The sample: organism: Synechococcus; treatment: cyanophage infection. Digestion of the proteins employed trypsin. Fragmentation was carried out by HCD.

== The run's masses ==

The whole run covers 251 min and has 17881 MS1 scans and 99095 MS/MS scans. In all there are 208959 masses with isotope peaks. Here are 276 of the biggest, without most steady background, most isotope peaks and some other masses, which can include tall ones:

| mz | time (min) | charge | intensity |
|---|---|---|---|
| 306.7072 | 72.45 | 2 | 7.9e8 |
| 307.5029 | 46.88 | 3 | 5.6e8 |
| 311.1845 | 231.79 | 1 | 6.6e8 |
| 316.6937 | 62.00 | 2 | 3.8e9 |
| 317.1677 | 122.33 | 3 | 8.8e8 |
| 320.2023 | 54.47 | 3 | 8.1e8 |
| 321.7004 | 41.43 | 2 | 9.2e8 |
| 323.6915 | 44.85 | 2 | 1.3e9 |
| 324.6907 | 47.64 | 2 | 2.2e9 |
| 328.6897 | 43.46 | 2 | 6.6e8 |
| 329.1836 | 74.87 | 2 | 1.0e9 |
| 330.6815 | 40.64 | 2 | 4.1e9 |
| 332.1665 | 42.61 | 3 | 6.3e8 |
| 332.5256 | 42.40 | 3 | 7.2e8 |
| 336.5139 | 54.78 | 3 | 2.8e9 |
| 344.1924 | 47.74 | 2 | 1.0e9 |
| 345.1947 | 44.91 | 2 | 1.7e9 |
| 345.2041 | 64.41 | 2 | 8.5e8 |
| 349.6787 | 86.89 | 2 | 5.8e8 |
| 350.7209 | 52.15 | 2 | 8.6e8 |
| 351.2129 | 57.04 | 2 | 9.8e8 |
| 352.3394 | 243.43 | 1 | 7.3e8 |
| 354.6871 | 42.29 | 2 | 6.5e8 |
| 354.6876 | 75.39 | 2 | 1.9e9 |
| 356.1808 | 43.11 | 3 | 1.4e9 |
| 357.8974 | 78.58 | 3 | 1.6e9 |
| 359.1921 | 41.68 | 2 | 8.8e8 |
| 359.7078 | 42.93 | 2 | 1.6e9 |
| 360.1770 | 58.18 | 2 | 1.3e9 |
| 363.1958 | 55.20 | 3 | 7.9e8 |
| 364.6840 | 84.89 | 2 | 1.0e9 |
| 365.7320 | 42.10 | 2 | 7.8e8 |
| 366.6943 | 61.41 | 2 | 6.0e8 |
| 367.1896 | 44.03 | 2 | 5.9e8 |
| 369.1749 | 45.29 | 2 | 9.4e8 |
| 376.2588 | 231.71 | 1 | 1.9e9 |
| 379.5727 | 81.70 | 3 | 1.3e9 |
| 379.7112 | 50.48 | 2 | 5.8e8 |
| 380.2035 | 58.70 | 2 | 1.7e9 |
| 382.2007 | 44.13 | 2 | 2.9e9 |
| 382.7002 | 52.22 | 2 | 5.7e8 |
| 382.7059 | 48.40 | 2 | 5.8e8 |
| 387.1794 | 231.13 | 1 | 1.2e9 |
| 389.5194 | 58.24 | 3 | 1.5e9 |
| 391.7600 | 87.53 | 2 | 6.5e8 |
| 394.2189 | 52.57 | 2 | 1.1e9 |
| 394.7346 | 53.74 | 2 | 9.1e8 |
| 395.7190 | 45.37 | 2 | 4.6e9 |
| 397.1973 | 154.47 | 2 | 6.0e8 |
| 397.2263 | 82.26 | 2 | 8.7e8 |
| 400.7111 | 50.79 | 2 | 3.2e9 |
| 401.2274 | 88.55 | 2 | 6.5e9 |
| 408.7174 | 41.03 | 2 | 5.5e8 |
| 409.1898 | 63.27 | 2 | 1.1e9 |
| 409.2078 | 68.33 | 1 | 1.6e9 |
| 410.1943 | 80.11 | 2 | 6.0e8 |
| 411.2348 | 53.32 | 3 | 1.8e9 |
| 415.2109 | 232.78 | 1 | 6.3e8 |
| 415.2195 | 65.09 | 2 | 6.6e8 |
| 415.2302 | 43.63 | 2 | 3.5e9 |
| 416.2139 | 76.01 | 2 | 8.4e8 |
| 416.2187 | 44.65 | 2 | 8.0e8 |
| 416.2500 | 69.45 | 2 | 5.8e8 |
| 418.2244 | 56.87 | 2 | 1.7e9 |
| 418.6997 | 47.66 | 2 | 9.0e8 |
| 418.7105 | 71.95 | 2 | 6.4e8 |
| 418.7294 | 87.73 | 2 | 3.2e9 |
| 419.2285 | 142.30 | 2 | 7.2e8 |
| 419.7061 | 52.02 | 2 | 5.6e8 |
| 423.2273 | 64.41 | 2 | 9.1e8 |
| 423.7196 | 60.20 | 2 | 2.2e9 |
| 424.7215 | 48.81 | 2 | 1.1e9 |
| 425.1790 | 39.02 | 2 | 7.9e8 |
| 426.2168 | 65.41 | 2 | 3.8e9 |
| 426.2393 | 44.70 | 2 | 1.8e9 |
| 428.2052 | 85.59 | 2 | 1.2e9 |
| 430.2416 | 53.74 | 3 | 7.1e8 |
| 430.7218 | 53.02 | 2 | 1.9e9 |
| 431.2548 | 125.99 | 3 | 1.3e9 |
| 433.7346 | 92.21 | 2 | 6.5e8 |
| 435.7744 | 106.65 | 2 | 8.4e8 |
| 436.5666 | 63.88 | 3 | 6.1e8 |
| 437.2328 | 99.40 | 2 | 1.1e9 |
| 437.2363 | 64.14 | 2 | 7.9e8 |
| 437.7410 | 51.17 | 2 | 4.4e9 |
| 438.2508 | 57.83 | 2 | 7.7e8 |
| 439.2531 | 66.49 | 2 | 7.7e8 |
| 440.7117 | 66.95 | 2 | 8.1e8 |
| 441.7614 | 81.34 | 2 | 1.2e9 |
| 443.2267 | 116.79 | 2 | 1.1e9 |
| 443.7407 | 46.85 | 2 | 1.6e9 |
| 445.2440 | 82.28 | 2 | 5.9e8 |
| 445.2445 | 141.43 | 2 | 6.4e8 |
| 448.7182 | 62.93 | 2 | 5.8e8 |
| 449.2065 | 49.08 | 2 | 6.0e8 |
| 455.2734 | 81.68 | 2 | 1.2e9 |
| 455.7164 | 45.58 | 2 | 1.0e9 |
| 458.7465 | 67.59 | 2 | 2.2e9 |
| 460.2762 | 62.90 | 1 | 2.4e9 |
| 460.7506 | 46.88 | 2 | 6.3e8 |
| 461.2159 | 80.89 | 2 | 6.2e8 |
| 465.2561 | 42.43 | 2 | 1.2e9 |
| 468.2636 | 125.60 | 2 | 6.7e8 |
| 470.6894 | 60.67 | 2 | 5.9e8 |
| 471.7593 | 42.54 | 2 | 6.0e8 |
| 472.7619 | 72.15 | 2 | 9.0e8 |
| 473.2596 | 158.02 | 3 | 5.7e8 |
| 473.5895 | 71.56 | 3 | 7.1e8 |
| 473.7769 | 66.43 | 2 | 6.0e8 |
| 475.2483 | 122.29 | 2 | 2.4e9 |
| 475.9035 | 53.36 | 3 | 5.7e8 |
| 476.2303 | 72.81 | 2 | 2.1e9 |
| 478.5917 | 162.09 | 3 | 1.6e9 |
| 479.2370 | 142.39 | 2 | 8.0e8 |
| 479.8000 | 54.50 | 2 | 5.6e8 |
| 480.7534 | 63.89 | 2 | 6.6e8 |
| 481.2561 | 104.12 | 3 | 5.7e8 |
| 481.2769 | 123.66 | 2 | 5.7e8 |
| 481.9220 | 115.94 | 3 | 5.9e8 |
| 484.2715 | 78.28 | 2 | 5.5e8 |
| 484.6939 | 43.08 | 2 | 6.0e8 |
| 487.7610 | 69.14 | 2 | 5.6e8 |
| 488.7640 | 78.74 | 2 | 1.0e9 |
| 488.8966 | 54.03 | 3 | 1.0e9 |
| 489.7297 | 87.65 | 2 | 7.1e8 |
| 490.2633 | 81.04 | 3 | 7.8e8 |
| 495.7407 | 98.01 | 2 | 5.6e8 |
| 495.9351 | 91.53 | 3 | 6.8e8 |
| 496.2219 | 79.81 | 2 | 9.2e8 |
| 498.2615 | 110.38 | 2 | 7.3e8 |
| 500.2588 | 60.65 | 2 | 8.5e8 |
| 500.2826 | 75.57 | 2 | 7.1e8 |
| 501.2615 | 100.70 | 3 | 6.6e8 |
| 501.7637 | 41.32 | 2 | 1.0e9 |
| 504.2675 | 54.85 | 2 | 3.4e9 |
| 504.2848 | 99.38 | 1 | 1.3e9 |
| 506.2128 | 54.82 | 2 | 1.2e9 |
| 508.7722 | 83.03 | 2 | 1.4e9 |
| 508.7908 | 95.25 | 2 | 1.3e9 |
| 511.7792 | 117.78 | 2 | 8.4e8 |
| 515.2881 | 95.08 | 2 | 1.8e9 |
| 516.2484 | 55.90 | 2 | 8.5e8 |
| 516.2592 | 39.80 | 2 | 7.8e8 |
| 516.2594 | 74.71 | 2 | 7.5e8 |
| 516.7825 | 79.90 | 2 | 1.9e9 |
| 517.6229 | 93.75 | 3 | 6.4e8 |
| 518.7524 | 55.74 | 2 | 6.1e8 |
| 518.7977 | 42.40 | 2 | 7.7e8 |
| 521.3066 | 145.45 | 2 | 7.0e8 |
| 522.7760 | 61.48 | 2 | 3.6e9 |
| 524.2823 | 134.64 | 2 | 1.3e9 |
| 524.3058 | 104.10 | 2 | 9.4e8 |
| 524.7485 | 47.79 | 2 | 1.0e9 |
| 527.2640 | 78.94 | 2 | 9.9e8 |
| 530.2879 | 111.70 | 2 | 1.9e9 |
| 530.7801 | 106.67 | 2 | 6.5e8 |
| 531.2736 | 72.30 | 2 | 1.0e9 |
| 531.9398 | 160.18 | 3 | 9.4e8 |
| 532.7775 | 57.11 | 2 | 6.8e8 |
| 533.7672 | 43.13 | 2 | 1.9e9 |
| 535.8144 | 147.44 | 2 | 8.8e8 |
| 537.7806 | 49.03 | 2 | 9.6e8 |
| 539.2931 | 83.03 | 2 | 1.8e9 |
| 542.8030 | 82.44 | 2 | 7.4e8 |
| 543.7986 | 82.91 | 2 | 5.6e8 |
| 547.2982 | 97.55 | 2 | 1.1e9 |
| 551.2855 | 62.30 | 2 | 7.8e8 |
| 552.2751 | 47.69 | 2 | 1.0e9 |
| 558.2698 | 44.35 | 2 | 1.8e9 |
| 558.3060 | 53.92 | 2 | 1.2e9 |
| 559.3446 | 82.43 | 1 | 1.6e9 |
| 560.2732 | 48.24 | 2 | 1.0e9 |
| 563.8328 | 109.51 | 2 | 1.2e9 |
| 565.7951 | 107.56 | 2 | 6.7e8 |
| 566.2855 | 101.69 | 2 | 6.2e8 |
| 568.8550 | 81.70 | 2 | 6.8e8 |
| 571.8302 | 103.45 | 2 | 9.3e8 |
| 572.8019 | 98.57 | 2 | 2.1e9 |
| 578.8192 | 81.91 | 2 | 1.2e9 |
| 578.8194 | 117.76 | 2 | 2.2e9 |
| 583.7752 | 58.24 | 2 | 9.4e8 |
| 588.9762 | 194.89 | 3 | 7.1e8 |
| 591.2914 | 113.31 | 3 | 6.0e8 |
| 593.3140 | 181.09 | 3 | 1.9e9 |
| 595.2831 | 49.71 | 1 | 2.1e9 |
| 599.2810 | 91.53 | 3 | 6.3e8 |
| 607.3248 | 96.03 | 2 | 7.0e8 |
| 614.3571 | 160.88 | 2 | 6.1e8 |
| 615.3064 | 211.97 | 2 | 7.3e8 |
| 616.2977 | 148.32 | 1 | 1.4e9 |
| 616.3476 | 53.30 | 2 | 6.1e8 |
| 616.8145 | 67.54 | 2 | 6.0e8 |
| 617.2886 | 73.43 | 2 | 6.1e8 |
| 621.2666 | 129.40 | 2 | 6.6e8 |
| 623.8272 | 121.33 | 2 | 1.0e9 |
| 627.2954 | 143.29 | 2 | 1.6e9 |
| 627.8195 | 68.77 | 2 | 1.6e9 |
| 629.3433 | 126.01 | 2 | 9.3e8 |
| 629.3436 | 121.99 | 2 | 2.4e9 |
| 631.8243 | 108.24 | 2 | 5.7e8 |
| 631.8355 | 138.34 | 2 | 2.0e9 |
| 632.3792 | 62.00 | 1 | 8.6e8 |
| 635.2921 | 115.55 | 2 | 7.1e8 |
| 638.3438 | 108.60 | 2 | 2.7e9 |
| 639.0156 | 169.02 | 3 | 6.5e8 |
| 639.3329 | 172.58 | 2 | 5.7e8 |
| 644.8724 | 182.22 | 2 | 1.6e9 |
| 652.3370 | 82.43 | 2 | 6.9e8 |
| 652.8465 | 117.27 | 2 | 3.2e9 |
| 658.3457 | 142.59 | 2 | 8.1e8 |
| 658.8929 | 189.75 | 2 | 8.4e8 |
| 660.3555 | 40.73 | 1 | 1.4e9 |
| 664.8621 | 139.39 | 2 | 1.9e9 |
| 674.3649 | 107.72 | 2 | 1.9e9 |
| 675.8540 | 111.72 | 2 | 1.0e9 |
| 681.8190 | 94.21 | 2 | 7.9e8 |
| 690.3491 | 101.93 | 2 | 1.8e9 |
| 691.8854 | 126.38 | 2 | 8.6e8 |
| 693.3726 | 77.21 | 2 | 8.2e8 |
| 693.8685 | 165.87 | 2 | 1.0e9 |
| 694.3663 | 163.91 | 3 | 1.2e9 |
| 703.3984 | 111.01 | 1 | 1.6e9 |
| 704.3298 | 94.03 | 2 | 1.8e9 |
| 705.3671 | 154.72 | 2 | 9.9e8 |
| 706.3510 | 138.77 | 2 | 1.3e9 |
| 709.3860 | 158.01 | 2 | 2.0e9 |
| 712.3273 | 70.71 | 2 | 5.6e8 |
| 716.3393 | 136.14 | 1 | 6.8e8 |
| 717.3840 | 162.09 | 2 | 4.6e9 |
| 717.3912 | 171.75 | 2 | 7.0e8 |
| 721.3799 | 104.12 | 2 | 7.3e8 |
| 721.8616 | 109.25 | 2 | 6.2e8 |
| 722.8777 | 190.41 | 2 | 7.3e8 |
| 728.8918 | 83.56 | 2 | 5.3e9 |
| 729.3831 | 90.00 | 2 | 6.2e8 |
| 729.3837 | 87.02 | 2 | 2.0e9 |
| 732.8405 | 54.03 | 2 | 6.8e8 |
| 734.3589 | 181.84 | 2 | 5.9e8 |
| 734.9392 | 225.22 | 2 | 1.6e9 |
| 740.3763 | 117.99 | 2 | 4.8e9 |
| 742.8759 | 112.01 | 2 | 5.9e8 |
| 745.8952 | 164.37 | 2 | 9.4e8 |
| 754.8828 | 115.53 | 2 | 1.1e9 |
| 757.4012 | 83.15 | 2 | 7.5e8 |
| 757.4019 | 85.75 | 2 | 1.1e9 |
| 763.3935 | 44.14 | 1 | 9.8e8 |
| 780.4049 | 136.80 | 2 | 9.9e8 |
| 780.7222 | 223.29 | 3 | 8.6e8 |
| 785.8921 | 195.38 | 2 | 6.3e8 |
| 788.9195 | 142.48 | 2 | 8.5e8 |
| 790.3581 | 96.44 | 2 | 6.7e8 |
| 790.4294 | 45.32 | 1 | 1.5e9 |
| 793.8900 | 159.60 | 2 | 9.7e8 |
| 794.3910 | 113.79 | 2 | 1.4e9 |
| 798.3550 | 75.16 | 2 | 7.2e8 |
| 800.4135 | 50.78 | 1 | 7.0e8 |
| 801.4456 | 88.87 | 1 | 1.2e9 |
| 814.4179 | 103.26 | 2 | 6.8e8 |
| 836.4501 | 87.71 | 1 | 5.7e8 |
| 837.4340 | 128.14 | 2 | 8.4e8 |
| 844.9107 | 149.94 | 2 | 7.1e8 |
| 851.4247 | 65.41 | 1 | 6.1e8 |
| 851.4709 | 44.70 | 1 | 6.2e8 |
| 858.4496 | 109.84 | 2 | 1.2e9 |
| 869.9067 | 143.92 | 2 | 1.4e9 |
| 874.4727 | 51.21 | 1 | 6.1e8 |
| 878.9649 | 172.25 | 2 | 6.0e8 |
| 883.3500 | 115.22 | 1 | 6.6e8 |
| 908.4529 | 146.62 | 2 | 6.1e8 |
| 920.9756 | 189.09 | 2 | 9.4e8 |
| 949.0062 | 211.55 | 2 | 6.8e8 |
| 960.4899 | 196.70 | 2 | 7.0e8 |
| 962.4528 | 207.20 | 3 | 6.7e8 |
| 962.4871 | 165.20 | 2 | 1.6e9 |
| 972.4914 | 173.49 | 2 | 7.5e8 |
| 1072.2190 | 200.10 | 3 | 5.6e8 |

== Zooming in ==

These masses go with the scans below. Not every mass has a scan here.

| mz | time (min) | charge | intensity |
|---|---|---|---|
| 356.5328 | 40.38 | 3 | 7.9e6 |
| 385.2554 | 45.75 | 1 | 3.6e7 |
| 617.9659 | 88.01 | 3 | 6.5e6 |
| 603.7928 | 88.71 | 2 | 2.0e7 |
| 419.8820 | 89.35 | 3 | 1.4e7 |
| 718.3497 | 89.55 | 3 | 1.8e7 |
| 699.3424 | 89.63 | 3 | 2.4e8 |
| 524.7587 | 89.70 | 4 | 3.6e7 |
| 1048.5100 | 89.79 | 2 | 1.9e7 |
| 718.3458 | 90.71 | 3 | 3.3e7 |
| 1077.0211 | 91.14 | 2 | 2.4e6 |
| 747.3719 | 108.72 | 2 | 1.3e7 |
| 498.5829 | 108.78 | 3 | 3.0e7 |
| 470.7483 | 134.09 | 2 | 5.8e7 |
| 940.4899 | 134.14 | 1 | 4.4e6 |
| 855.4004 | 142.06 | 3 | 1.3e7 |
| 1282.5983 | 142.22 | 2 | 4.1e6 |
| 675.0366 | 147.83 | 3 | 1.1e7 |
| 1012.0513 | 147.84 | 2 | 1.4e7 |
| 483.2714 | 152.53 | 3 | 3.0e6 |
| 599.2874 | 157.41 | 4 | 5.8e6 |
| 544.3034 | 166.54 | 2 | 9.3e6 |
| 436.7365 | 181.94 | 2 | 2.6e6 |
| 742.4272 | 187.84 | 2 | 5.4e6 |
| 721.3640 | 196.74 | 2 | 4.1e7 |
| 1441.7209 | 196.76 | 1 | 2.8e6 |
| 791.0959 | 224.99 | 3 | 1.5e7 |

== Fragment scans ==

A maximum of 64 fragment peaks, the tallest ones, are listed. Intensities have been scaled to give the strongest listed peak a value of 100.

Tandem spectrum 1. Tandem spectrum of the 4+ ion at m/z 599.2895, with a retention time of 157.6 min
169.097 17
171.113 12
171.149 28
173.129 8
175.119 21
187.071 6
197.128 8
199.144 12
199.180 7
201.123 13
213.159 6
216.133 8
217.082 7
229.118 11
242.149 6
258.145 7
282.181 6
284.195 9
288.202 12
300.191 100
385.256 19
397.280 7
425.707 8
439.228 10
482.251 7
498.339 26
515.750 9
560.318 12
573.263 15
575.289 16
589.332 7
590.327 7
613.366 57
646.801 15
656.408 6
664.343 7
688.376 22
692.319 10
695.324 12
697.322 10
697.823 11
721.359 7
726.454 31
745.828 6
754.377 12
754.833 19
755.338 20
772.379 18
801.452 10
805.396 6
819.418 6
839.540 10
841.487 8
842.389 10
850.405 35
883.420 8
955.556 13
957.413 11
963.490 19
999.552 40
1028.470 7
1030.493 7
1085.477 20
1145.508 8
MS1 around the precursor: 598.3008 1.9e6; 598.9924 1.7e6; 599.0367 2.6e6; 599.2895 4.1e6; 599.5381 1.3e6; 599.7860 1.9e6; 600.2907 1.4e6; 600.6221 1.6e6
Interpretation: SKQGLEELDTFDFEDHVQQK isolated at M+1 - 90%
Peak annotations:
ion	m/z
y6	754.377
y7	883.420
y8	1030.493
y8++	515.750
y9	1145.508
y9++	573.263
y10++	646.801
y11++	697.322
y12++	754.833
b2	216.133
b7	772.379
y2-NH3	258.145
y12-H2O++	745.828
y11++ iso1	697.823
y12++ iso1	755.338

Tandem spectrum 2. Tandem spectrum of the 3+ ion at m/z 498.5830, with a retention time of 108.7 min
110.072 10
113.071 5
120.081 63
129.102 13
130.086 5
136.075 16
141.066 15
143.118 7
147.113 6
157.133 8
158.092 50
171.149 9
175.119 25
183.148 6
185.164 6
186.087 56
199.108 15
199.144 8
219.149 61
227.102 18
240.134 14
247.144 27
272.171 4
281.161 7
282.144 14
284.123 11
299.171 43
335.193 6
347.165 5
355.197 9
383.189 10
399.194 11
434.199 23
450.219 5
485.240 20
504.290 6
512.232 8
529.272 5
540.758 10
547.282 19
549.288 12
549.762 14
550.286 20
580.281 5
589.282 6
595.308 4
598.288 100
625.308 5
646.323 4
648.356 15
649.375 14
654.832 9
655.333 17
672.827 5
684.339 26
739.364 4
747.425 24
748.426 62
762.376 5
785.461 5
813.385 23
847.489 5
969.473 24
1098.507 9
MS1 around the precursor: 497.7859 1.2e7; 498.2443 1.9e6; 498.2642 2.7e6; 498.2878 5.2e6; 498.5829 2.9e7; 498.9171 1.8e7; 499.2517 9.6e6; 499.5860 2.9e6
Interpretation: NALPEGVEHLSGDR - 99%
Peak annotations:
ion	m/z
y1	175.119
y3	347.165
y4	434.199
y5	547.282
y6	684.339
y7	813.385
y9	969.473
y9++	485.240
y10	1098.507
y10++	549.762
y11++	598.288
y11+++	399.194
y12++	654.832
b2	186.087
b3	299.171
y5-H2O	529.272
y10-H2O++	540.758
y11-H2O++	589.282
b3-H2O	281.161
b3-NH3	282.144
a2	158.092
internal-PE-CO	199.108
internal-PE	227.102
internal-PEG	284.123
internal-PEGV	383.189
internal-PEGVE	512.232
immonium H	110.072
Likely interfering peptide: FVVVVDSTK, 2+, precursor 497.28. Ions: y1 147.113, b2 247.144, y3 335.193, y4 450.219, y5 549.288, y6 648.356, y7 747.425

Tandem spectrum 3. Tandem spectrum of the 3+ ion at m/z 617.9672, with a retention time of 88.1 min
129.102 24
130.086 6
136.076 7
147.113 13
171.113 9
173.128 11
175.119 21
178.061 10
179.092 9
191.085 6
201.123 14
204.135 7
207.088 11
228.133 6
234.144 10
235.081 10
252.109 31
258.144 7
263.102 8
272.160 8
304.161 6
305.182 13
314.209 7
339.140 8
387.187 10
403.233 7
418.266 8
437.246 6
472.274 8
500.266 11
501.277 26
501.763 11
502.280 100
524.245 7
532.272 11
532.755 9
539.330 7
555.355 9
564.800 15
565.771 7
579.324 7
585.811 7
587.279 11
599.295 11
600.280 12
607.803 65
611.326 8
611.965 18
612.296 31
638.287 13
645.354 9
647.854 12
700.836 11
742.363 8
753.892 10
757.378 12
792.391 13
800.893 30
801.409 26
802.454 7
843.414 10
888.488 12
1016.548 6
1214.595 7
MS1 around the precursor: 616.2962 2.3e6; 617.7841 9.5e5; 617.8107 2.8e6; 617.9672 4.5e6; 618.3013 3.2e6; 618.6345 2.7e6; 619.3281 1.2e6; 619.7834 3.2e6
Interpretation: GH(+57.02)SLADPDELRAEQEK - 25%; else (+57.02)-GHSLADPDELRAEQEK - 15%
These differ only in where the modification sits.
Peak annotations, taking the likeliest candidate:
ion	m/z
y1	147.113
y7++	437.246
y8++	501.763
y10	1214.595
y10++	607.803
y12++	700.836
y13++	757.378
y14++	800.893
b2	252.109
b3	339.140
b6	638.287
y1-H2O	129.102
y1-NH3	130.086
y2-H2O	258.144
y3-NH3	387.187
y10-NH3++	599.295
precursor-H2O+++	611.965
precursor-NH3+++	612.296
internal-SLA	272.160

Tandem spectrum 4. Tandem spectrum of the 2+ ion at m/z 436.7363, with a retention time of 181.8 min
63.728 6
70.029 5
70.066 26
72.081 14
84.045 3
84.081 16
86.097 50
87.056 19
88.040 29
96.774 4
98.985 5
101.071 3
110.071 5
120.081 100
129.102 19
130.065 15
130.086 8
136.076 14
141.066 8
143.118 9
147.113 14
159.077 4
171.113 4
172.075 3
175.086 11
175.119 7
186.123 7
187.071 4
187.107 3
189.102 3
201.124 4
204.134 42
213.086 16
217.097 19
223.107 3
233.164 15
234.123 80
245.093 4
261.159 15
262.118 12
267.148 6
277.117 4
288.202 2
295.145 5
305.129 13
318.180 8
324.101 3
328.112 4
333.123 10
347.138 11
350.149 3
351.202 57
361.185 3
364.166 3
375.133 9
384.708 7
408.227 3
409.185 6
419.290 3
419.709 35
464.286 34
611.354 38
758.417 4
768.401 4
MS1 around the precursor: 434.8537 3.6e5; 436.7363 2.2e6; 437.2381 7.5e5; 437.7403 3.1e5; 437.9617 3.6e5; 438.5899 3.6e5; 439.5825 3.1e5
Interpretation: NFFLFGK - 99%
Peak annotations:
ion	m/z
y1	147.113
y2	204.134
y3	351.202
y4	464.286
y5	611.354
y6	758.417
b2	262.118
b3	409.185
y1-H2O	129.102
y1-NH3	130.086
y2-H2O	186.123
y2-NH3	187.107
b2-NH3	245.093
a1	87.056
a2	234.123
internal-FL-CO	233.164
internal-FL	261.159
internal-FF-CO	267.148
internal-FF	295.145
internal-LFG	318.180
internal-FFL	408.227
immonium K-NH3	84.081
immonium L/I	86.097
immonium F	120.081

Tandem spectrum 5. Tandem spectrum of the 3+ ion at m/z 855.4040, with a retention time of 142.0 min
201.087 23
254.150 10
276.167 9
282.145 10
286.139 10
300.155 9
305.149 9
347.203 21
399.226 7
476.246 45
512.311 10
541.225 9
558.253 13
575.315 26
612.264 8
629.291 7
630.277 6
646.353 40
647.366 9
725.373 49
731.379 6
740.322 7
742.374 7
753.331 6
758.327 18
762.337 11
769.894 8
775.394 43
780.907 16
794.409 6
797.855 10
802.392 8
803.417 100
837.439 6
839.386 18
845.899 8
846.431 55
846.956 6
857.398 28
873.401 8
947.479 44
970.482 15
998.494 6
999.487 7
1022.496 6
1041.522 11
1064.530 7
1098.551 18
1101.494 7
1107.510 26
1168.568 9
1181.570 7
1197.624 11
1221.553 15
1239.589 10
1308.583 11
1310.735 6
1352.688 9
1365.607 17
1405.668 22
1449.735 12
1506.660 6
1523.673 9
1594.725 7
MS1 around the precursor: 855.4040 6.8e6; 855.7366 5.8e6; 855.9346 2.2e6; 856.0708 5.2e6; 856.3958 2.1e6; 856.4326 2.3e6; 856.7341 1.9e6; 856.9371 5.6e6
Interpretation: EAVGSDAQVLAGTGSNC(+57.02)TAEAVEATR - 99%
Peak annotations:
ion	m/z
y2	276.167
y3	347.203
y4	476.246
y5	575.315
y6	646.353
y7	775.394
y8	846.431
y9	947.479
y10	1107.510
y11	1221.553
y12	1308.583
y13	1365.607
y15	1523.673
y15++	762.337
y16	1594.725
y16++	797.855
b2	201.087
b3	300.155
b7	630.277
b8	758.327
b9	857.398
b10	970.482
b11	1041.522
b12	1098.551
y15-NH3	1506.660
y15-H2O++	753.331
b3-H2O	282.145
b6-H2O	541.225
b7-H2O	612.264
b8-H2O	740.322
b9-H2O	839.386
b13-H2O	1181.570
b14-NH3	1239.589

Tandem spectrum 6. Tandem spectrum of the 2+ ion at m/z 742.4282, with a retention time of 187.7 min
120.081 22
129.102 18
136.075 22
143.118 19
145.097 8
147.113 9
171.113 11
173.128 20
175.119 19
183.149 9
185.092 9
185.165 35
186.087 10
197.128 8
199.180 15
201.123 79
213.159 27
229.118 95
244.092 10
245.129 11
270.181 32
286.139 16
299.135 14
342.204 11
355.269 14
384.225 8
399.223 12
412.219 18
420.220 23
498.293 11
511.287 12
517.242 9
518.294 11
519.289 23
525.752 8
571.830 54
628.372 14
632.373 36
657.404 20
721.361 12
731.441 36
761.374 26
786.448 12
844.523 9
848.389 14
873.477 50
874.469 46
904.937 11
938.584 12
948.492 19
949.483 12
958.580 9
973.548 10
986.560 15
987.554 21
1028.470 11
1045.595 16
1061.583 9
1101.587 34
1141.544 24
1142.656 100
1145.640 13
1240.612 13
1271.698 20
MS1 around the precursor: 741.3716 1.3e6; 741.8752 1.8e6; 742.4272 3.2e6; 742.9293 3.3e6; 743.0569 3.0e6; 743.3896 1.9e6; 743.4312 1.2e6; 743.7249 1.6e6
Interpretation: VLGIDISEGALAVAR - 99%
Peak annotations:
ion	m/z
y1	175.119
y7	657.404
y8	786.448
y9	873.477
y10	986.560
y11	1101.587
y13	1271.698
b2	213.159
b3	270.181
b5	498.293
a2	185.165
internal-GID	286.139
internal-IDI	342.204
internal-LGID	399.223

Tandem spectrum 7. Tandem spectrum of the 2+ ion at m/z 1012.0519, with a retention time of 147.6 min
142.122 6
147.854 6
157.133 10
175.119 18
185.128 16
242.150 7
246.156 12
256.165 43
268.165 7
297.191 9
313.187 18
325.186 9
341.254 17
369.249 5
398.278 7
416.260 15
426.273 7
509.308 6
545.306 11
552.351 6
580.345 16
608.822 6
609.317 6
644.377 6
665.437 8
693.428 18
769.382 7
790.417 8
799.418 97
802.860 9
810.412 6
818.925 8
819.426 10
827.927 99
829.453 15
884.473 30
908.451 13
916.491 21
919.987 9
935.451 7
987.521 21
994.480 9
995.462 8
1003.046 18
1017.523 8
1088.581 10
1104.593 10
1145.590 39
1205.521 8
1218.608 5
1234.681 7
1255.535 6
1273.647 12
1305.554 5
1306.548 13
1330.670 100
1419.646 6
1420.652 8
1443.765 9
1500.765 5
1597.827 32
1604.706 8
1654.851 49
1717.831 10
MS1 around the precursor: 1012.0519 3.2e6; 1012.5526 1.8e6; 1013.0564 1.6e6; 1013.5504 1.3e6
Interpretation: LAAIGPGIGQGTASGGAVEGIAR - 99%
Peak annotations:
ion	m/z
y1	175.119
y2	246.156
y4	416.260
y5	545.306
y6	644.377
y9	829.453
y10	916.491
y11	987.521
y13	1145.590
y14	1273.647
y15	1330.670
y16	1443.765
y17	1500.765
y18	1597.827
y18++	799.418
y19	1654.851
y19++	827.927
y20++	884.473
y21++	919.987
b2	185.128
b3	256.165
b4	369.249
b5	426.273
b7	580.345
b8	693.428
y18-H2O++	790.417
y19-H2O++	818.925
a2	157.133
a4	341.254
a5	398.278
a7	552.351
a8	665.437
precursor-H2O++	1003.046
internal-AIG	242.150
internal-IGP	268.165
internal-AAIG	313.187
internal-IGPG	325.186
y19-H2O++ iso1	819.426

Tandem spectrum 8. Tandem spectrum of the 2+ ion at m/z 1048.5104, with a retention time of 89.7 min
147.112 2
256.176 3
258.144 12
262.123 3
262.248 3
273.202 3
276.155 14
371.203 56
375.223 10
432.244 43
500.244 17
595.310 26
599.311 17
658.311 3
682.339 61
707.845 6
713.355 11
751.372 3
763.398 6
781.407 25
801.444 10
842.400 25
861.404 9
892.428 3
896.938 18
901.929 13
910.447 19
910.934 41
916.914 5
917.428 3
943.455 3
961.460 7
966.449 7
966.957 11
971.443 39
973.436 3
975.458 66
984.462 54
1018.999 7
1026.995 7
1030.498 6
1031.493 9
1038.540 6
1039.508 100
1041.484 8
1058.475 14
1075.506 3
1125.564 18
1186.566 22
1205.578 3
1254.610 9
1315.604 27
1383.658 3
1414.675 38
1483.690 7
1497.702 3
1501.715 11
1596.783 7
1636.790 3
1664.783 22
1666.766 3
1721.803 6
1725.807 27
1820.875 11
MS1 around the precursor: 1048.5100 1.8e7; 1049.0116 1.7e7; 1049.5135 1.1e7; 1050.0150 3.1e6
Interpretation: RVDEVNEESKEVSYGVEK - 99%
Peak annotations:
ion	m/z
y1	147.112
y2	276.155
y3	375.223
y4	432.244
y5	595.310
y6	682.339
y7	781.407
y8	910.447
y9	1038.540
y10	1125.564
y11	1254.610
y12	1383.658
y13	1497.702
y14	1596.783
y15	1725.807
b2	256.176
b3	371.203
b4	500.244
b5	599.311
b6	713.355
b7	842.400
b8	971.443
b9	1058.475
b10	1186.566
b11	1315.604
b11++	658.311
b12	1414.675
b12++	707.845
b13	1501.715
b13++	751.372
b14	1664.783
b15	1721.803
b15++	861.404
b16	1820.875
b16++	910.934
b17++	975.458
y2-H2O	258.144
y7-H2O	763.398
y8-H2O	892.428
y17-H2O++	961.460
b13-H2O	1483.690
b16-H2O++	901.929
b17-H2O++	966.449
b17-NH3++	966.957
precursor-H2O++	1039.508

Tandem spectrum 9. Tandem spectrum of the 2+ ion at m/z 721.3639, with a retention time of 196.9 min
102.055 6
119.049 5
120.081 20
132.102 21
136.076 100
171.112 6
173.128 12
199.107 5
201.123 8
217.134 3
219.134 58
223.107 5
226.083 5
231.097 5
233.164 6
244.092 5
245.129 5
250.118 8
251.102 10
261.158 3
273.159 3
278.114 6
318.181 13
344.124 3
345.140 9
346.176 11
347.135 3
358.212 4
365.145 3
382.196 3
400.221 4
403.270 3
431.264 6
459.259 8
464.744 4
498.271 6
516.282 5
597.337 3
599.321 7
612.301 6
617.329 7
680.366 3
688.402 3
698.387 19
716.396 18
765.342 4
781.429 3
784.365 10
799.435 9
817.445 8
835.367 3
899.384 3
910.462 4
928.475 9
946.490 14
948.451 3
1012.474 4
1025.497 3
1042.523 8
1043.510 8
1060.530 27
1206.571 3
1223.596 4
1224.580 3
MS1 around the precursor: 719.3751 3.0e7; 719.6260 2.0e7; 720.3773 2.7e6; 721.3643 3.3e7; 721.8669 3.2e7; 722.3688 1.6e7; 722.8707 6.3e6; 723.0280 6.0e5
Interpretation: TPFLGTVTENYSL - 99%
Peak annotations:
ion	m/z
y1	132.102
y2	219.134
y3	382.196
b2	199.107
b3	346.176
b4	459.259
b5	516.282
b6	617.329
b7	716.396
b8	817.445
b9	946.490
b10	1060.530
b11	1223.596
y2-H2O	201.123
b5-H2O	498.271
b6-H2O	599.321
b7-H2O	698.387
b8-H2O	799.435
b9-H2O	928.475
b10-H2O	1042.523
b10-NH3	1043.510
b11-NH3	1206.571
a2	171.112
a3	318.181
a4	431.264
a7	688.402
internal-PF-CO	217.134
internal-YS-CO	223.107
internal-EN-H2O	226.083
internal-TE	231.097
internal-FL-CO	233.164
internal-EN	244.092
internal-PF	245.129
internal-NY-CO	250.118
internal-YS	251.102
internal-FL	261.158
internal-NY	278.114
internal-TEN	345.140
internal-NYS-H2O	347.135
internal-PFL	358.212
internal-NYS	365.145
immonium E	102.055
immonium F	120.081
immonium Y	136.076

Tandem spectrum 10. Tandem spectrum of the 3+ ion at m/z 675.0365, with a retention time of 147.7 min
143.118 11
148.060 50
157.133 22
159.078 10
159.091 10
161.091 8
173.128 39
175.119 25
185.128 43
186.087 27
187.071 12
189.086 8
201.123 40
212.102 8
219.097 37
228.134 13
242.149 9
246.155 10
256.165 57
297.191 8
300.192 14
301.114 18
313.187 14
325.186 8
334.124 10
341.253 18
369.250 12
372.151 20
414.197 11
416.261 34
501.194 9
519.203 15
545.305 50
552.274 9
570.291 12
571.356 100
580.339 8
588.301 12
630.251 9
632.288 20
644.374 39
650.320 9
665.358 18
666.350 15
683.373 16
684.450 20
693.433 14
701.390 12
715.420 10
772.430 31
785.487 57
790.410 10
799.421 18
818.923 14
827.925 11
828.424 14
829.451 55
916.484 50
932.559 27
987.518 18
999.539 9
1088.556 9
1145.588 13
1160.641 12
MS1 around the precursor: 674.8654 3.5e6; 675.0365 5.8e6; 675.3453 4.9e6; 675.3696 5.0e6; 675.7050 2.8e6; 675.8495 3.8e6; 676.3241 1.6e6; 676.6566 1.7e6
The same neutral mass as scan 7, in a different charge state and at about the same time. The peaks in common include that scan's y5, y6, y9, y10, y11, y13, y18++ and y19++.
Interpretation: LAAIGPGIGQGTASGGAVEGIAR - 99%
Peak annotations:
ion	m/z
y1	175.119
y2	246.155
y4	416.261
y5	545.305
y6	644.374
y7	715.420
y8	772.430
y9	829.451
y10	916.484
y11	987.518
y12	1088.556
y13	1145.588
y18++	799.421
y19++	827.925
b2	185.128
b3	256.165
b4	369.250
b7	580.339
b8	693.433
y18-H2O++	790.410
y19-H2O++	818.923
a2	157.133
a4	341.253
internal-GT	159.078
internal-GQ	186.087
internal-EG	187.071
internal-GPG	212.102
internal-GIG	228.134
internal-AIG	242.149
internal-AAIG	313.187
internal-IGPG	325.186
y19++ iso1	828.424

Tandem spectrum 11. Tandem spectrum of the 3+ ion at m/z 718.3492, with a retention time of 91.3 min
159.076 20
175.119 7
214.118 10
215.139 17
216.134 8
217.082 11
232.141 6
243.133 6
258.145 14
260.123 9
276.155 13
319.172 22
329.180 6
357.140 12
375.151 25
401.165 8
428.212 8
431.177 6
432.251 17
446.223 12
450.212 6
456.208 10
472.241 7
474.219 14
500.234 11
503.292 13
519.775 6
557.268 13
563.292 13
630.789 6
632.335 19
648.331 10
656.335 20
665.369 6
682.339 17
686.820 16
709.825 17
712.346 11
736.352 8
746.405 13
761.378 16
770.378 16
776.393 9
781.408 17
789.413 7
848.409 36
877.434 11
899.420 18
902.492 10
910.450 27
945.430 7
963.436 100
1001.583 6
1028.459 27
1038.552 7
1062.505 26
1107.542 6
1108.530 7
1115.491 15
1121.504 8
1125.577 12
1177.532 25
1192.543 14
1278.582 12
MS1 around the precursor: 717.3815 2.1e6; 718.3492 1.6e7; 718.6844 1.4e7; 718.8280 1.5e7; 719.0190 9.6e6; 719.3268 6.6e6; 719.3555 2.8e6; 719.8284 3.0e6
Relative to scan 8, the neutral mass is about 57.02 Da heavier. Recurring here: scan 8's y2, y6, y7, y8, y9 and y10. Shifted by that mass: scan 8's b4 to 557.268, b5 to 656.335, b6 to 770.378, b7 to 899.420, b8 to 1028.459.
Interpretation: (+57.02)-RVDEVNEESKEVSYGVEK - 50%; else RVDE(+57.02)VNEESKEVSYGVEK - 10%; else RVD(+57.02)EVNEESKEVSYGVEK - 10%
These differ only in where the modification sits.
Peak annotations, taking the likeliest candidate:
ion	m/z
y2	276.155
y6	682.339
y7	781.408
y8	910.450
y9	1038.552
y9++	519.775
y10	1125.577
y10++	563.292
b4	557.268
b5	656.335
b6	770.378
b7	899.420
b7++	450.212
b8	1028.459
b9	1115.491
b11++	686.820
b12++	736.352
y2-H2O	258.145
precursor-H2O+++	712.346
internal-EESK	474.219

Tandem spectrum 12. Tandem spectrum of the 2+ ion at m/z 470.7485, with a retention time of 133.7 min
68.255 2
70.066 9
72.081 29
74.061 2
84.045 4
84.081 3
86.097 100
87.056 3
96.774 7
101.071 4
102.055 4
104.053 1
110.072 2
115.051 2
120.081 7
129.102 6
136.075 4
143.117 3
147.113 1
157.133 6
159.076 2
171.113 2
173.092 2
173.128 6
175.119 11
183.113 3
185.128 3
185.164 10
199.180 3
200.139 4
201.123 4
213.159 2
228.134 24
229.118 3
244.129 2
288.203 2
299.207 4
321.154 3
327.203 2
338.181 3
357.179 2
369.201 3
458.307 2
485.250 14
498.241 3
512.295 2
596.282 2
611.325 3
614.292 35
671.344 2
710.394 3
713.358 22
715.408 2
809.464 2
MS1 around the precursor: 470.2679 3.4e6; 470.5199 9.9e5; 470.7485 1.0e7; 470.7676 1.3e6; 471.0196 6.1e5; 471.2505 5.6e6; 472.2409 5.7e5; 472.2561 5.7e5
Interpretation: GGLVEFYR - 99%
Peak annotations:
ion	m/z
y1	175.119
y2	338.181
y3	485.250
y4	614.292
y5	713.358
y5++	357.179
b2	115.051
b3	228.134
b4	327.203
y2-NH3	321.154
y4-H2O	596.282
a2	87.056
a3	200.139
a4	299.207
internal-GL-CO	143.117
internal-GL	171.113
internal-LV-CO	185.164
internal-VE-CO	201.123
internal-LV	213.159
internal-VE	229.118
immonium V	72.081
immonium E-H2O	84.045
immonium L/I	86.097
immonium E	102.055
immonium F	120.081
immonium Y	136.075

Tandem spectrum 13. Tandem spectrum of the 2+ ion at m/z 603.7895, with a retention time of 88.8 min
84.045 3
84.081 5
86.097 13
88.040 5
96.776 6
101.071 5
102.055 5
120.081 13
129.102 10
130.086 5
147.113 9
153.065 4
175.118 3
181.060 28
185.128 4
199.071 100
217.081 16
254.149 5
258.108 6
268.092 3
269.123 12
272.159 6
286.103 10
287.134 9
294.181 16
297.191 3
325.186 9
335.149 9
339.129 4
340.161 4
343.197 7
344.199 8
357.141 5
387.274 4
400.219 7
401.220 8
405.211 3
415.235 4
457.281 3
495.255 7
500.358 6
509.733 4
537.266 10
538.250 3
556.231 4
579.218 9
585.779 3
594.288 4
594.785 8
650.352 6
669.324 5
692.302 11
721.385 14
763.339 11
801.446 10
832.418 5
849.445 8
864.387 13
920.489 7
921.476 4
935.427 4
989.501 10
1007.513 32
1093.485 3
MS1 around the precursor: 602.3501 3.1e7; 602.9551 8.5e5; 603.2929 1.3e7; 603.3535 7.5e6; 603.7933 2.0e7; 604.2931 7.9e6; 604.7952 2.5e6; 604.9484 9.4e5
Interpretation: LGTATAIEDC(+57.02)R - 90%
Peak annotations:
ion	m/z
y1	175.118
y2	335.149
y4	579.218
y5	692.302
y6	763.339
y7	864.387
y8	935.427
y10	1093.485
b3	272.159
b4	343.197
y9-H2O++	509.733
b3-H2O	254.149
b4-H2O	325.186
precursor-H2O++	594.785
immonium E-H2O	84.045
immonium L/I	86.097
immonium D	88.040
immonium E	102.055

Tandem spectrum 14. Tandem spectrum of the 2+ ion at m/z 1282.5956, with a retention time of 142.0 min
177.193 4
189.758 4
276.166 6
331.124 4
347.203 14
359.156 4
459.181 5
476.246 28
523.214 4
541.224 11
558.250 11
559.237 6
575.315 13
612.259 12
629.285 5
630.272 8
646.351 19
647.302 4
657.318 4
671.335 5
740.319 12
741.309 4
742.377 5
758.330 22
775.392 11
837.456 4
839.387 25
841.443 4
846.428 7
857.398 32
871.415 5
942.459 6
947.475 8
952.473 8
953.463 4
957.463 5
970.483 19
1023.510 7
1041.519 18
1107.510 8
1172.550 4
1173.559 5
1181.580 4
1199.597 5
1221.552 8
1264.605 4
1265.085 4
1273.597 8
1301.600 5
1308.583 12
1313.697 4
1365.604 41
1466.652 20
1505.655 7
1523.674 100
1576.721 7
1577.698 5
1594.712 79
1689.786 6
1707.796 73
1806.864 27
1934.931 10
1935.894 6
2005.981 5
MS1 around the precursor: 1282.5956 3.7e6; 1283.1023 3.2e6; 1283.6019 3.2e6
Same neutral mass as scan 5, at another charge and at about the same time. Recurring here: scan 5's y8, y9, y10, y11, y12, y13, y15 and y16.
Interpretation: EAVGSDAQVLAGTGSNC(+57.02)TAEAVEATR - 99%
Peak annotations:
ion	m/z
y2	276.166
y3	347.203
y4	476.246
y5	575.315
y6	646.351
y7	775.392
y8	846.428
y9	947.475
y10	1107.510
y11	1221.552
y12	1308.583
y13	1365.604
y14	1466.652
y15	1523.674
y16	1594.712
y17	1707.796
y18	1806.864
y19	1934.931
b6	559.237
b7	630.272
b8	758.330
b9	857.398
b10	970.483
b11	1041.519
b13	1199.597
y15-H2O	1505.655
y16-NH3	1577.698
y17-H2O	1689.786
y24-H2O++	1173.559
b6-H2O	541.224
b7-H2O	612.259
b8-H2O	740.319
b8-NH3	741.309
b9-H2O	839.387
b10-H2O	952.473
b10-NH3	953.463
b11-H2O	1023.510
b13-H2O	1181.580
precursor-H2O++	1273.597
internal-GSDA	331.124
internal-VGSD	359.156

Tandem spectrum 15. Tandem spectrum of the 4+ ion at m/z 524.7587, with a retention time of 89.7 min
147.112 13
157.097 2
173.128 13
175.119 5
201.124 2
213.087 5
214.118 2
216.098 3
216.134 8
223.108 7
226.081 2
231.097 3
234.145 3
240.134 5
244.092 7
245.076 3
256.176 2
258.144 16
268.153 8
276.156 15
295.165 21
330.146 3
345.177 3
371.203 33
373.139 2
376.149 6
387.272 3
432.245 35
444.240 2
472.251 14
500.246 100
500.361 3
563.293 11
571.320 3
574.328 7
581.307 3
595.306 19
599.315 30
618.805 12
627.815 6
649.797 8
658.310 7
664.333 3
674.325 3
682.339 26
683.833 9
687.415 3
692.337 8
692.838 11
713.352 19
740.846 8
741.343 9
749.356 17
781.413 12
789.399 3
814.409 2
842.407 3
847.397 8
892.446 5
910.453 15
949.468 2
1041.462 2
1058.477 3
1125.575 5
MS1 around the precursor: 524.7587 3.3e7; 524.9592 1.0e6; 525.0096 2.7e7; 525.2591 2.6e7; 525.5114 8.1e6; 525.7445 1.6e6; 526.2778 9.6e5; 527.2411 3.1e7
The same neutral mass as scan 8, in a different charge state and at about the same time. Shared peaks include that scan's y1, y2, y4, y5, y6, y7, y8 and y10.
Interpretation: RVDEVNEESKEVSYGVEK - 99%
Peak annotations:
ion	m/z
y1	147.112
y2	276.156
y4	432.245
y5	595.306
y6	682.339
y7	781.413
y8	910.453
y10	1125.575
y10++	563.293
y11++	627.815
y12++	692.337
y13++	749.356
b2	256.176
b3	371.203
b4	500.246
b5	599.315
b6	713.352
b7	842.407
b9	1058.477
b11++	658.310
y2-H2O	258.144
y6-H2O	664.333
y8-H2O	892.446
y11-H2O++	618.805
y13-NH3++	740.846
b5-H2O	581.307
b11-NH3++	649.797
a4	472.251
a5	571.320
a7	814.409
internal-GV	157.097
internal-VN	214.118
internal-NE-CO	216.098
internal-SK	216.134
internal-NE-H2O	226.081
internal-NE	244.092
internal-DE	245.076
internal-ESK	345.177
y12++ iso1	692.838
y13-NH3++ iso1	741.343

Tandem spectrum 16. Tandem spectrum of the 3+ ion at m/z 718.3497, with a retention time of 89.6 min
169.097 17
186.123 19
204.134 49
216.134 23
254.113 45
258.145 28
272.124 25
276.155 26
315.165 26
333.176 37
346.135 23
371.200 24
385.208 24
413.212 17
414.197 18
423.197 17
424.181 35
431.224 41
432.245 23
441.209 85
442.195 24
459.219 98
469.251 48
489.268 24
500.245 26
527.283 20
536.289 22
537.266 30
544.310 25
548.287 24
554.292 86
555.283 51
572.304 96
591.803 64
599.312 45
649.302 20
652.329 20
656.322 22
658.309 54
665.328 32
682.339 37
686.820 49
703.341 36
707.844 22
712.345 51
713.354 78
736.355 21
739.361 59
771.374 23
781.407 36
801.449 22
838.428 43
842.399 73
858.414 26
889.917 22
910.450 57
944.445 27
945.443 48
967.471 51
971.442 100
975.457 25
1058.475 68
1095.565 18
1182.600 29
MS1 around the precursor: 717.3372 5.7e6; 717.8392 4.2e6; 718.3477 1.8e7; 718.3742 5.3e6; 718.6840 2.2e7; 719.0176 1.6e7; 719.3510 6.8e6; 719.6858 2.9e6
Interpretation: no reliable match

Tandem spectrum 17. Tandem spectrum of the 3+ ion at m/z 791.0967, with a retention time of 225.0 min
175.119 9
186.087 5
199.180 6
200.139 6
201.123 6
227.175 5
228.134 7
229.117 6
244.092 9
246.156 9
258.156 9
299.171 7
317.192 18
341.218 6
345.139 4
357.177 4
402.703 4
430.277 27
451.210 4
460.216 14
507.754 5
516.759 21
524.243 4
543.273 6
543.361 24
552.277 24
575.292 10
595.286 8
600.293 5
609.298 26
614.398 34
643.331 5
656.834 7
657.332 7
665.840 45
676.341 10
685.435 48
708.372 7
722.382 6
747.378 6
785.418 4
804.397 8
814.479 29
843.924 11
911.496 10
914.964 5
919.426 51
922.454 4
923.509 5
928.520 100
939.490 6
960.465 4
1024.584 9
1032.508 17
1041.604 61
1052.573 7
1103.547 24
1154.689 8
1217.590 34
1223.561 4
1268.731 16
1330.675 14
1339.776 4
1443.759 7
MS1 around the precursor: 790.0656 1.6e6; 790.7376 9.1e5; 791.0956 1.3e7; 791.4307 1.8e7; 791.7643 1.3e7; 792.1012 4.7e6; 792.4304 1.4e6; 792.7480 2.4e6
Interpretation: RTPGYTGADLANLLNEAAILAAR - 99%
Peak annotations:
ion	m/z
y1	175.119
y2	246.156
y3	317.192
y4	430.277
y5	543.361
y6	614.398
y7	685.435
y8	814.479
y9	928.520
y10	1041.604
y11	1154.689
y12	1268.731
y13	1339.776
b2	258.156
b5	575.292
b6	676.341
b8	804.397
b8++	402.703
b9	919.426
b9++	460.216
b10	1032.508
b10++	516.759
b11	1103.547
b11++	552.277
b12	1217.590
b12++	609.298
b13	1330.675
b13++	665.840
b14	1443.759
b14++	722.382
b16++	843.924
b18++	914.964
y9-NH3	911.496
y10-NH3	1024.584
b9-H2O++	451.210
b10-H2O++	507.754
b11-H2O++	543.273
b12-H2O++	600.293
b13-H2O++	656.834
b13-NH3++	657.332
precursor-NH3+++	785.418
internal-AN	186.087
internal-LL-CO	199.180
internal-NL-CO	200.139
internal-DL-CO	201.123
internal-LL	227.175
internal-NL	228.134
internal-DL	229.117
internal-NE	244.092
internal-LAN	299.171
internal-NLL	341.218
internal-TGAD	345.139
internal-LNE	357.177

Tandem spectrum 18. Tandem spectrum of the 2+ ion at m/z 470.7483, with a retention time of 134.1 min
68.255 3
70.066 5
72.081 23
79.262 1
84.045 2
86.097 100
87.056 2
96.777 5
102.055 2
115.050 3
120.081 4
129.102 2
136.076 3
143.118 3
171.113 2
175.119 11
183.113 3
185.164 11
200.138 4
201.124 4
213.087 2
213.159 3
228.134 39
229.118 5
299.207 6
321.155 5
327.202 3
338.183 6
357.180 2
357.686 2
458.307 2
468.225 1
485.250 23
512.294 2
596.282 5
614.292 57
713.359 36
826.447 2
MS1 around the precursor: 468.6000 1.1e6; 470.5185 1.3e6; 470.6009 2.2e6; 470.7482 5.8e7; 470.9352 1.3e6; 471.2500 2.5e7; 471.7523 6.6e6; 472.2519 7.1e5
Same precursor as scan 12 and at about the same time. The peaks in common include scan 12's b3, b4, y1, y2, y3, y4, y5 and y5++.
Interpretation: GGLVEFYR - 99%
Peak annotations:
ion	m/z
y1	175.119
y2	338.183
y3	485.250
y4	614.292
y5	713.359
y5++	357.180
y6	826.447
b2	115.050
b3	228.134
b4	327.202
y2-NH3	321.155
y3-NH3	468.225
y4-H2O	596.282
a2	87.056
a3	200.138
a4	299.207
internal-GL-CO	143.118
internal-GL	171.113
internal-LV-CO	185.164
internal-VE-CO	201.124
internal-LV	213.159
internal-VE	229.118
immonium V	72.081
immonium E-H2O	84.045
immonium L/I	86.097
immonium E	102.055
immonium F	120.081
immonium Y	136.076

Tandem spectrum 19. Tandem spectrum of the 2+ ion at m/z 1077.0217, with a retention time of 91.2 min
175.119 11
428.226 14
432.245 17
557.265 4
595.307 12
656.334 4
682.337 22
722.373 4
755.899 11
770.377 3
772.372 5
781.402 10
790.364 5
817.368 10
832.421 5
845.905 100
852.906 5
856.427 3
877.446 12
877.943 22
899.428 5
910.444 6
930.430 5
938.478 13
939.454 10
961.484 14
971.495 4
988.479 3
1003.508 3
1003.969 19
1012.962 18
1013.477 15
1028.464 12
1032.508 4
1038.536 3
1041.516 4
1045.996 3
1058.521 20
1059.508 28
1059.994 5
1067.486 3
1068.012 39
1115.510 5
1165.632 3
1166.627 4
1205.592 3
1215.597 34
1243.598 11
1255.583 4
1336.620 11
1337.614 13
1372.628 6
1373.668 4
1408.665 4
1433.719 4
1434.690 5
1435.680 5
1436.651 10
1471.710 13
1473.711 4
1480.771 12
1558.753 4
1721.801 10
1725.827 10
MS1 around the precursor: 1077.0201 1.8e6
Interpretation: (+57.02)-RVDEVNEESKEVSYGVEK - 45%; else RVD(+57.02)EVNEESKEVSYGVEK - 20%
These differ only in where the modification sits.
Peak annotations, taking the likeliest candidate:
ion	m/z
y4	432.245
y5	595.307
y6	682.337
y7	781.402
y8	910.444
y9	1038.536
y15	1725.827
b3	428.226
b4	557.265
b5	656.334
b6	770.377
b7	899.428
b8	1028.464
b9	1115.510
b10	1243.598
b11	1372.628
b12	1471.710
b13	1558.753
b14	1721.801
b16++	939.454
b17++	1003.969
y14-NH3++	790.364
b14-NH3++	852.906
b16-H2O++	930.430
a10	1215.597
precursor-H2O++	1068.012

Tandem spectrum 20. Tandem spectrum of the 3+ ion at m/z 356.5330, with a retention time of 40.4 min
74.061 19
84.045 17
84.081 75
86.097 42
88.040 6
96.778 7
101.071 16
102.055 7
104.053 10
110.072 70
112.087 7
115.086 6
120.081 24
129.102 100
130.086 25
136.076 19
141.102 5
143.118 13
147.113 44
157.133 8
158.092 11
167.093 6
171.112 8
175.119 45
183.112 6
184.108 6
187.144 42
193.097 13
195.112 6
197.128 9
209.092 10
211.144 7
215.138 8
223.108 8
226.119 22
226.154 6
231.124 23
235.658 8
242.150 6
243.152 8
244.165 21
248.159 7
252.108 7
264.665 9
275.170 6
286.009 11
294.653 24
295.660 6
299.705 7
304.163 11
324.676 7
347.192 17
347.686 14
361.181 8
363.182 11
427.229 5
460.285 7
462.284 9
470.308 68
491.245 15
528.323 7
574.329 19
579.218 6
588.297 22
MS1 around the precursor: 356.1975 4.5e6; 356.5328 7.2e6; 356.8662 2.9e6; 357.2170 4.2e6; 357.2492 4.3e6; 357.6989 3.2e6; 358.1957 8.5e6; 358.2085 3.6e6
Interpretation: TIKHPSEGAK - 99%
Peak annotations:
ion	m/z
y1	147.113
y1++	74.061
y3	275.170
y5	491.245
y6	588.297
y6++	294.653
y7++	363.182
y8++	427.229
b2	215.138
y1-H2O	129.102
y1-NH3	130.086
b2-H2O	197.128
b4-H2O	462.284
a2	187.144
immonium E-H2O	84.045
immonium K-NH3	84.081
immonium L/I	86.097
immonium E	102.055
immonium H	110.072

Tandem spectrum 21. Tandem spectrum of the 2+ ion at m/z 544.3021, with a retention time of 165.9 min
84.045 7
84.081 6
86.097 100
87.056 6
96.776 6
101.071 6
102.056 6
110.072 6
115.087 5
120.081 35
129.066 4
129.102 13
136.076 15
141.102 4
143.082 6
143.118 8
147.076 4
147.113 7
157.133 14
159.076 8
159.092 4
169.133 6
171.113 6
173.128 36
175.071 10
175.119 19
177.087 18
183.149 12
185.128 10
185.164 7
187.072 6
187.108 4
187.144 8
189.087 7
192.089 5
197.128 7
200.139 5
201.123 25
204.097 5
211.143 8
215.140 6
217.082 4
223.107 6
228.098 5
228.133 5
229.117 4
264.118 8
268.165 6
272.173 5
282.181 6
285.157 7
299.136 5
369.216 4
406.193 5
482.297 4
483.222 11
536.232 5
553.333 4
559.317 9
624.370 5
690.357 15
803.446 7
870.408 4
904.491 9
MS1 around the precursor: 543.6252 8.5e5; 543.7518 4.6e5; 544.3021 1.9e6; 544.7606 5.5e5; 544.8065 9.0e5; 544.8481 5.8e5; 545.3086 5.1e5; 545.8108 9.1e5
Interpretation: TVSPLALAASSA - 55%
Peak annotations:
ion	m/z
y2	177.087
y3	264.118
y5	406.193
b2	201.123
y2-H2O	159.076
a2	173.128
internal-PLA	282.181
internal-SPLA	369.216
immonium L/I	86.097

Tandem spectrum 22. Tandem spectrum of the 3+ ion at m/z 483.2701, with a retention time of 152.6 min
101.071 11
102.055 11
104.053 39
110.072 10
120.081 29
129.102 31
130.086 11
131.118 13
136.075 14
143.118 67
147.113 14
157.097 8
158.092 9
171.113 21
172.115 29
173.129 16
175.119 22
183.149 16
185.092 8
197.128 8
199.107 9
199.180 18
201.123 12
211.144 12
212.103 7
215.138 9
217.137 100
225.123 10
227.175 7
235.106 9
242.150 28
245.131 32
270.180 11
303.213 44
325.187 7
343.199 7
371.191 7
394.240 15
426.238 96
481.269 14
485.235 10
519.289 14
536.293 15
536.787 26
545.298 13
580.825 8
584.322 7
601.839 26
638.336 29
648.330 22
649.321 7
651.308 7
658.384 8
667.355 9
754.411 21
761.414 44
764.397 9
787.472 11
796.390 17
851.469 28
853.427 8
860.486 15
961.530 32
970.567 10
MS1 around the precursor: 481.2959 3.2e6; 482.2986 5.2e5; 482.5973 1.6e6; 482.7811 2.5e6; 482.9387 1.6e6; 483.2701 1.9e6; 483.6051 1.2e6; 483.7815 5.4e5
Interpretation: MLLQTVLETDKR isolated at M+1 - 99%
Peak annotations:
ion	m/z
y1	175.119
y2	303.213
y4	519.289
y5	648.330
y6	761.414
y7	860.486
y8	961.530
y8++	481.269
y9++	545.298
y10++	601.839
y11++	658.384
b2	245.131
y1-NH3	158.092
y9-H2O++	536.293
y9-NH3++	536.787
a2	217.137
internal-LQT-H2O	325.187
internal-LQT	343.199
immonium Q	101.071
immonium E	102.055
immonium M	104.053

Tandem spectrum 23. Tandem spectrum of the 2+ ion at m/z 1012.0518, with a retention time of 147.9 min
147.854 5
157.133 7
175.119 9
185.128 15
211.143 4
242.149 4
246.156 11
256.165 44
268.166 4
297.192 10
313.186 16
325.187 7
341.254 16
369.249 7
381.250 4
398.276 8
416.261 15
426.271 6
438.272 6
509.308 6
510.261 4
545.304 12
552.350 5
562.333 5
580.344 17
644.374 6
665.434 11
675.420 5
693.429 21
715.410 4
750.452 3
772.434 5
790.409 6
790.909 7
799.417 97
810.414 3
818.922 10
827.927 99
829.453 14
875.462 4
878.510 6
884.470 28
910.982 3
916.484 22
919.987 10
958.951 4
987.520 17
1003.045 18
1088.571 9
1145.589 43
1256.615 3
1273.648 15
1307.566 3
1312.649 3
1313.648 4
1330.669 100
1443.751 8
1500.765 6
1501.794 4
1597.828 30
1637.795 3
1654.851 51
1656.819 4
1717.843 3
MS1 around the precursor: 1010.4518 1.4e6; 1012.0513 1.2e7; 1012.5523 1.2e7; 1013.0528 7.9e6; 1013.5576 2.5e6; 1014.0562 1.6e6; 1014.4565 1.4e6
The same precursor as scan 7 and at about the same time. Recurring here: scan 7's y16, y17, y18, y18++, y19, y19++, y20++ and y21++.
Interpretation: LAAIGPGIGQGTASGGAVEGIAR - 99%
Peak annotations:
ion	m/z
y1	175.119
y2	246.156
y4	416.261
y5	545.304
y6	644.374
y7	715.410
y8	772.434
y9	829.453
y10	916.484
y11	987.520
y12	1088.571
y13	1145.589
y14	1273.648
y15	1330.669
y16	1443.751
y17	1500.765
y18	1597.828
y18++	799.417
y19	1654.851
y19++	827.927
y20++	884.470
y21++	919.987
b2	185.128
b3	256.165
b4	369.249
b5	426.271
b7	580.344
b8	693.429
b9	750.452
b10	878.510
y14-NH3	1256.615
y15-H2O	1312.649
y15-NH3	1313.648
y18-H2O++	790.409
y18-NH3++	790.909
y19-H2O++	818.922
y20-H2O++	875.462
y21-H2O++	910.982
b7-H2O	562.333
b8-H2O	675.420
a2	157.133
a4	341.254
a5	398.276
a7	552.350
a8	665.434
precursor-H2O++	1003.045
internal-AIG	242.149
internal-IGP	268.166
internal-AAIG	313.186
internal-IGPG	325.187

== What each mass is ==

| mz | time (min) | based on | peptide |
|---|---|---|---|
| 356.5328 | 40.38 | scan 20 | TIKHPSEGAK |
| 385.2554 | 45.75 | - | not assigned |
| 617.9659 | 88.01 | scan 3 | GH(+57.02)SLADPDELRAEQEK (only a guess) |
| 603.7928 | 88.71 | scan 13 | LGTATAIEDC(+57.02)R |
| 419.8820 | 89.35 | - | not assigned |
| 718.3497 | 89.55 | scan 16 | not assigned |
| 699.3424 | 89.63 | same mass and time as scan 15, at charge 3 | RVDEVNEESKEVSYGVEK |
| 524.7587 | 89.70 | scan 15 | RVDEVNEESKEVSYGVEK |
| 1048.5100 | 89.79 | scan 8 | RVDEVNEESKEVSYGVEK |
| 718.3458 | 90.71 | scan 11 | (+57.02)-RVDEVNEESKEVSYGVEK (uncertain) |
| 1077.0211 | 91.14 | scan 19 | (+57.02)-RVDEVNEESKEVSYGVEK (only a guess) |
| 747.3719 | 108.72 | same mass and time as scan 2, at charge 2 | NALPEGVEHLSGDR |
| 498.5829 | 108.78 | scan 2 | NALPEGVEHLSGDR |
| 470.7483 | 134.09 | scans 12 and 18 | GGLVEFYR |
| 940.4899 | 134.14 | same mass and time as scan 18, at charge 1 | GGLVEFYR |
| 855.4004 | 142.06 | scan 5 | EAVGSDAQVLAGTGSNC(+57.02)TAEAVEATR |
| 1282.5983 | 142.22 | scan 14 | EAVGSDAQVLAGTGSNC(+57.02)TAEAVEATR |
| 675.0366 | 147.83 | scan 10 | LAAIGPGIGQGTASGGAVEGIAR |
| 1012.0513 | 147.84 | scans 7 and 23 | LAAIGPGIGQGTASGGAVEGIAR |
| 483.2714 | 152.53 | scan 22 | MLLQTVLETDKR isolated at M+1 |
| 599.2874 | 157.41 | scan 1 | SKQGLEELDTFDFEDHVQQK isolated at M+1 |
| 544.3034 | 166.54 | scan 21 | TVSPLALAASSA (uncertain) |
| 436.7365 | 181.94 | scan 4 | NFFLFGK |
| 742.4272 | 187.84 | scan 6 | VLGIDISEGALAVAR |
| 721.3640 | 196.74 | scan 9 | TPFLGTVTENYSL |
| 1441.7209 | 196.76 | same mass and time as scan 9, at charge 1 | TPFLGTVTENYSL |
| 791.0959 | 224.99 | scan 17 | RTPGYTGADLANLLNEAAILAAR |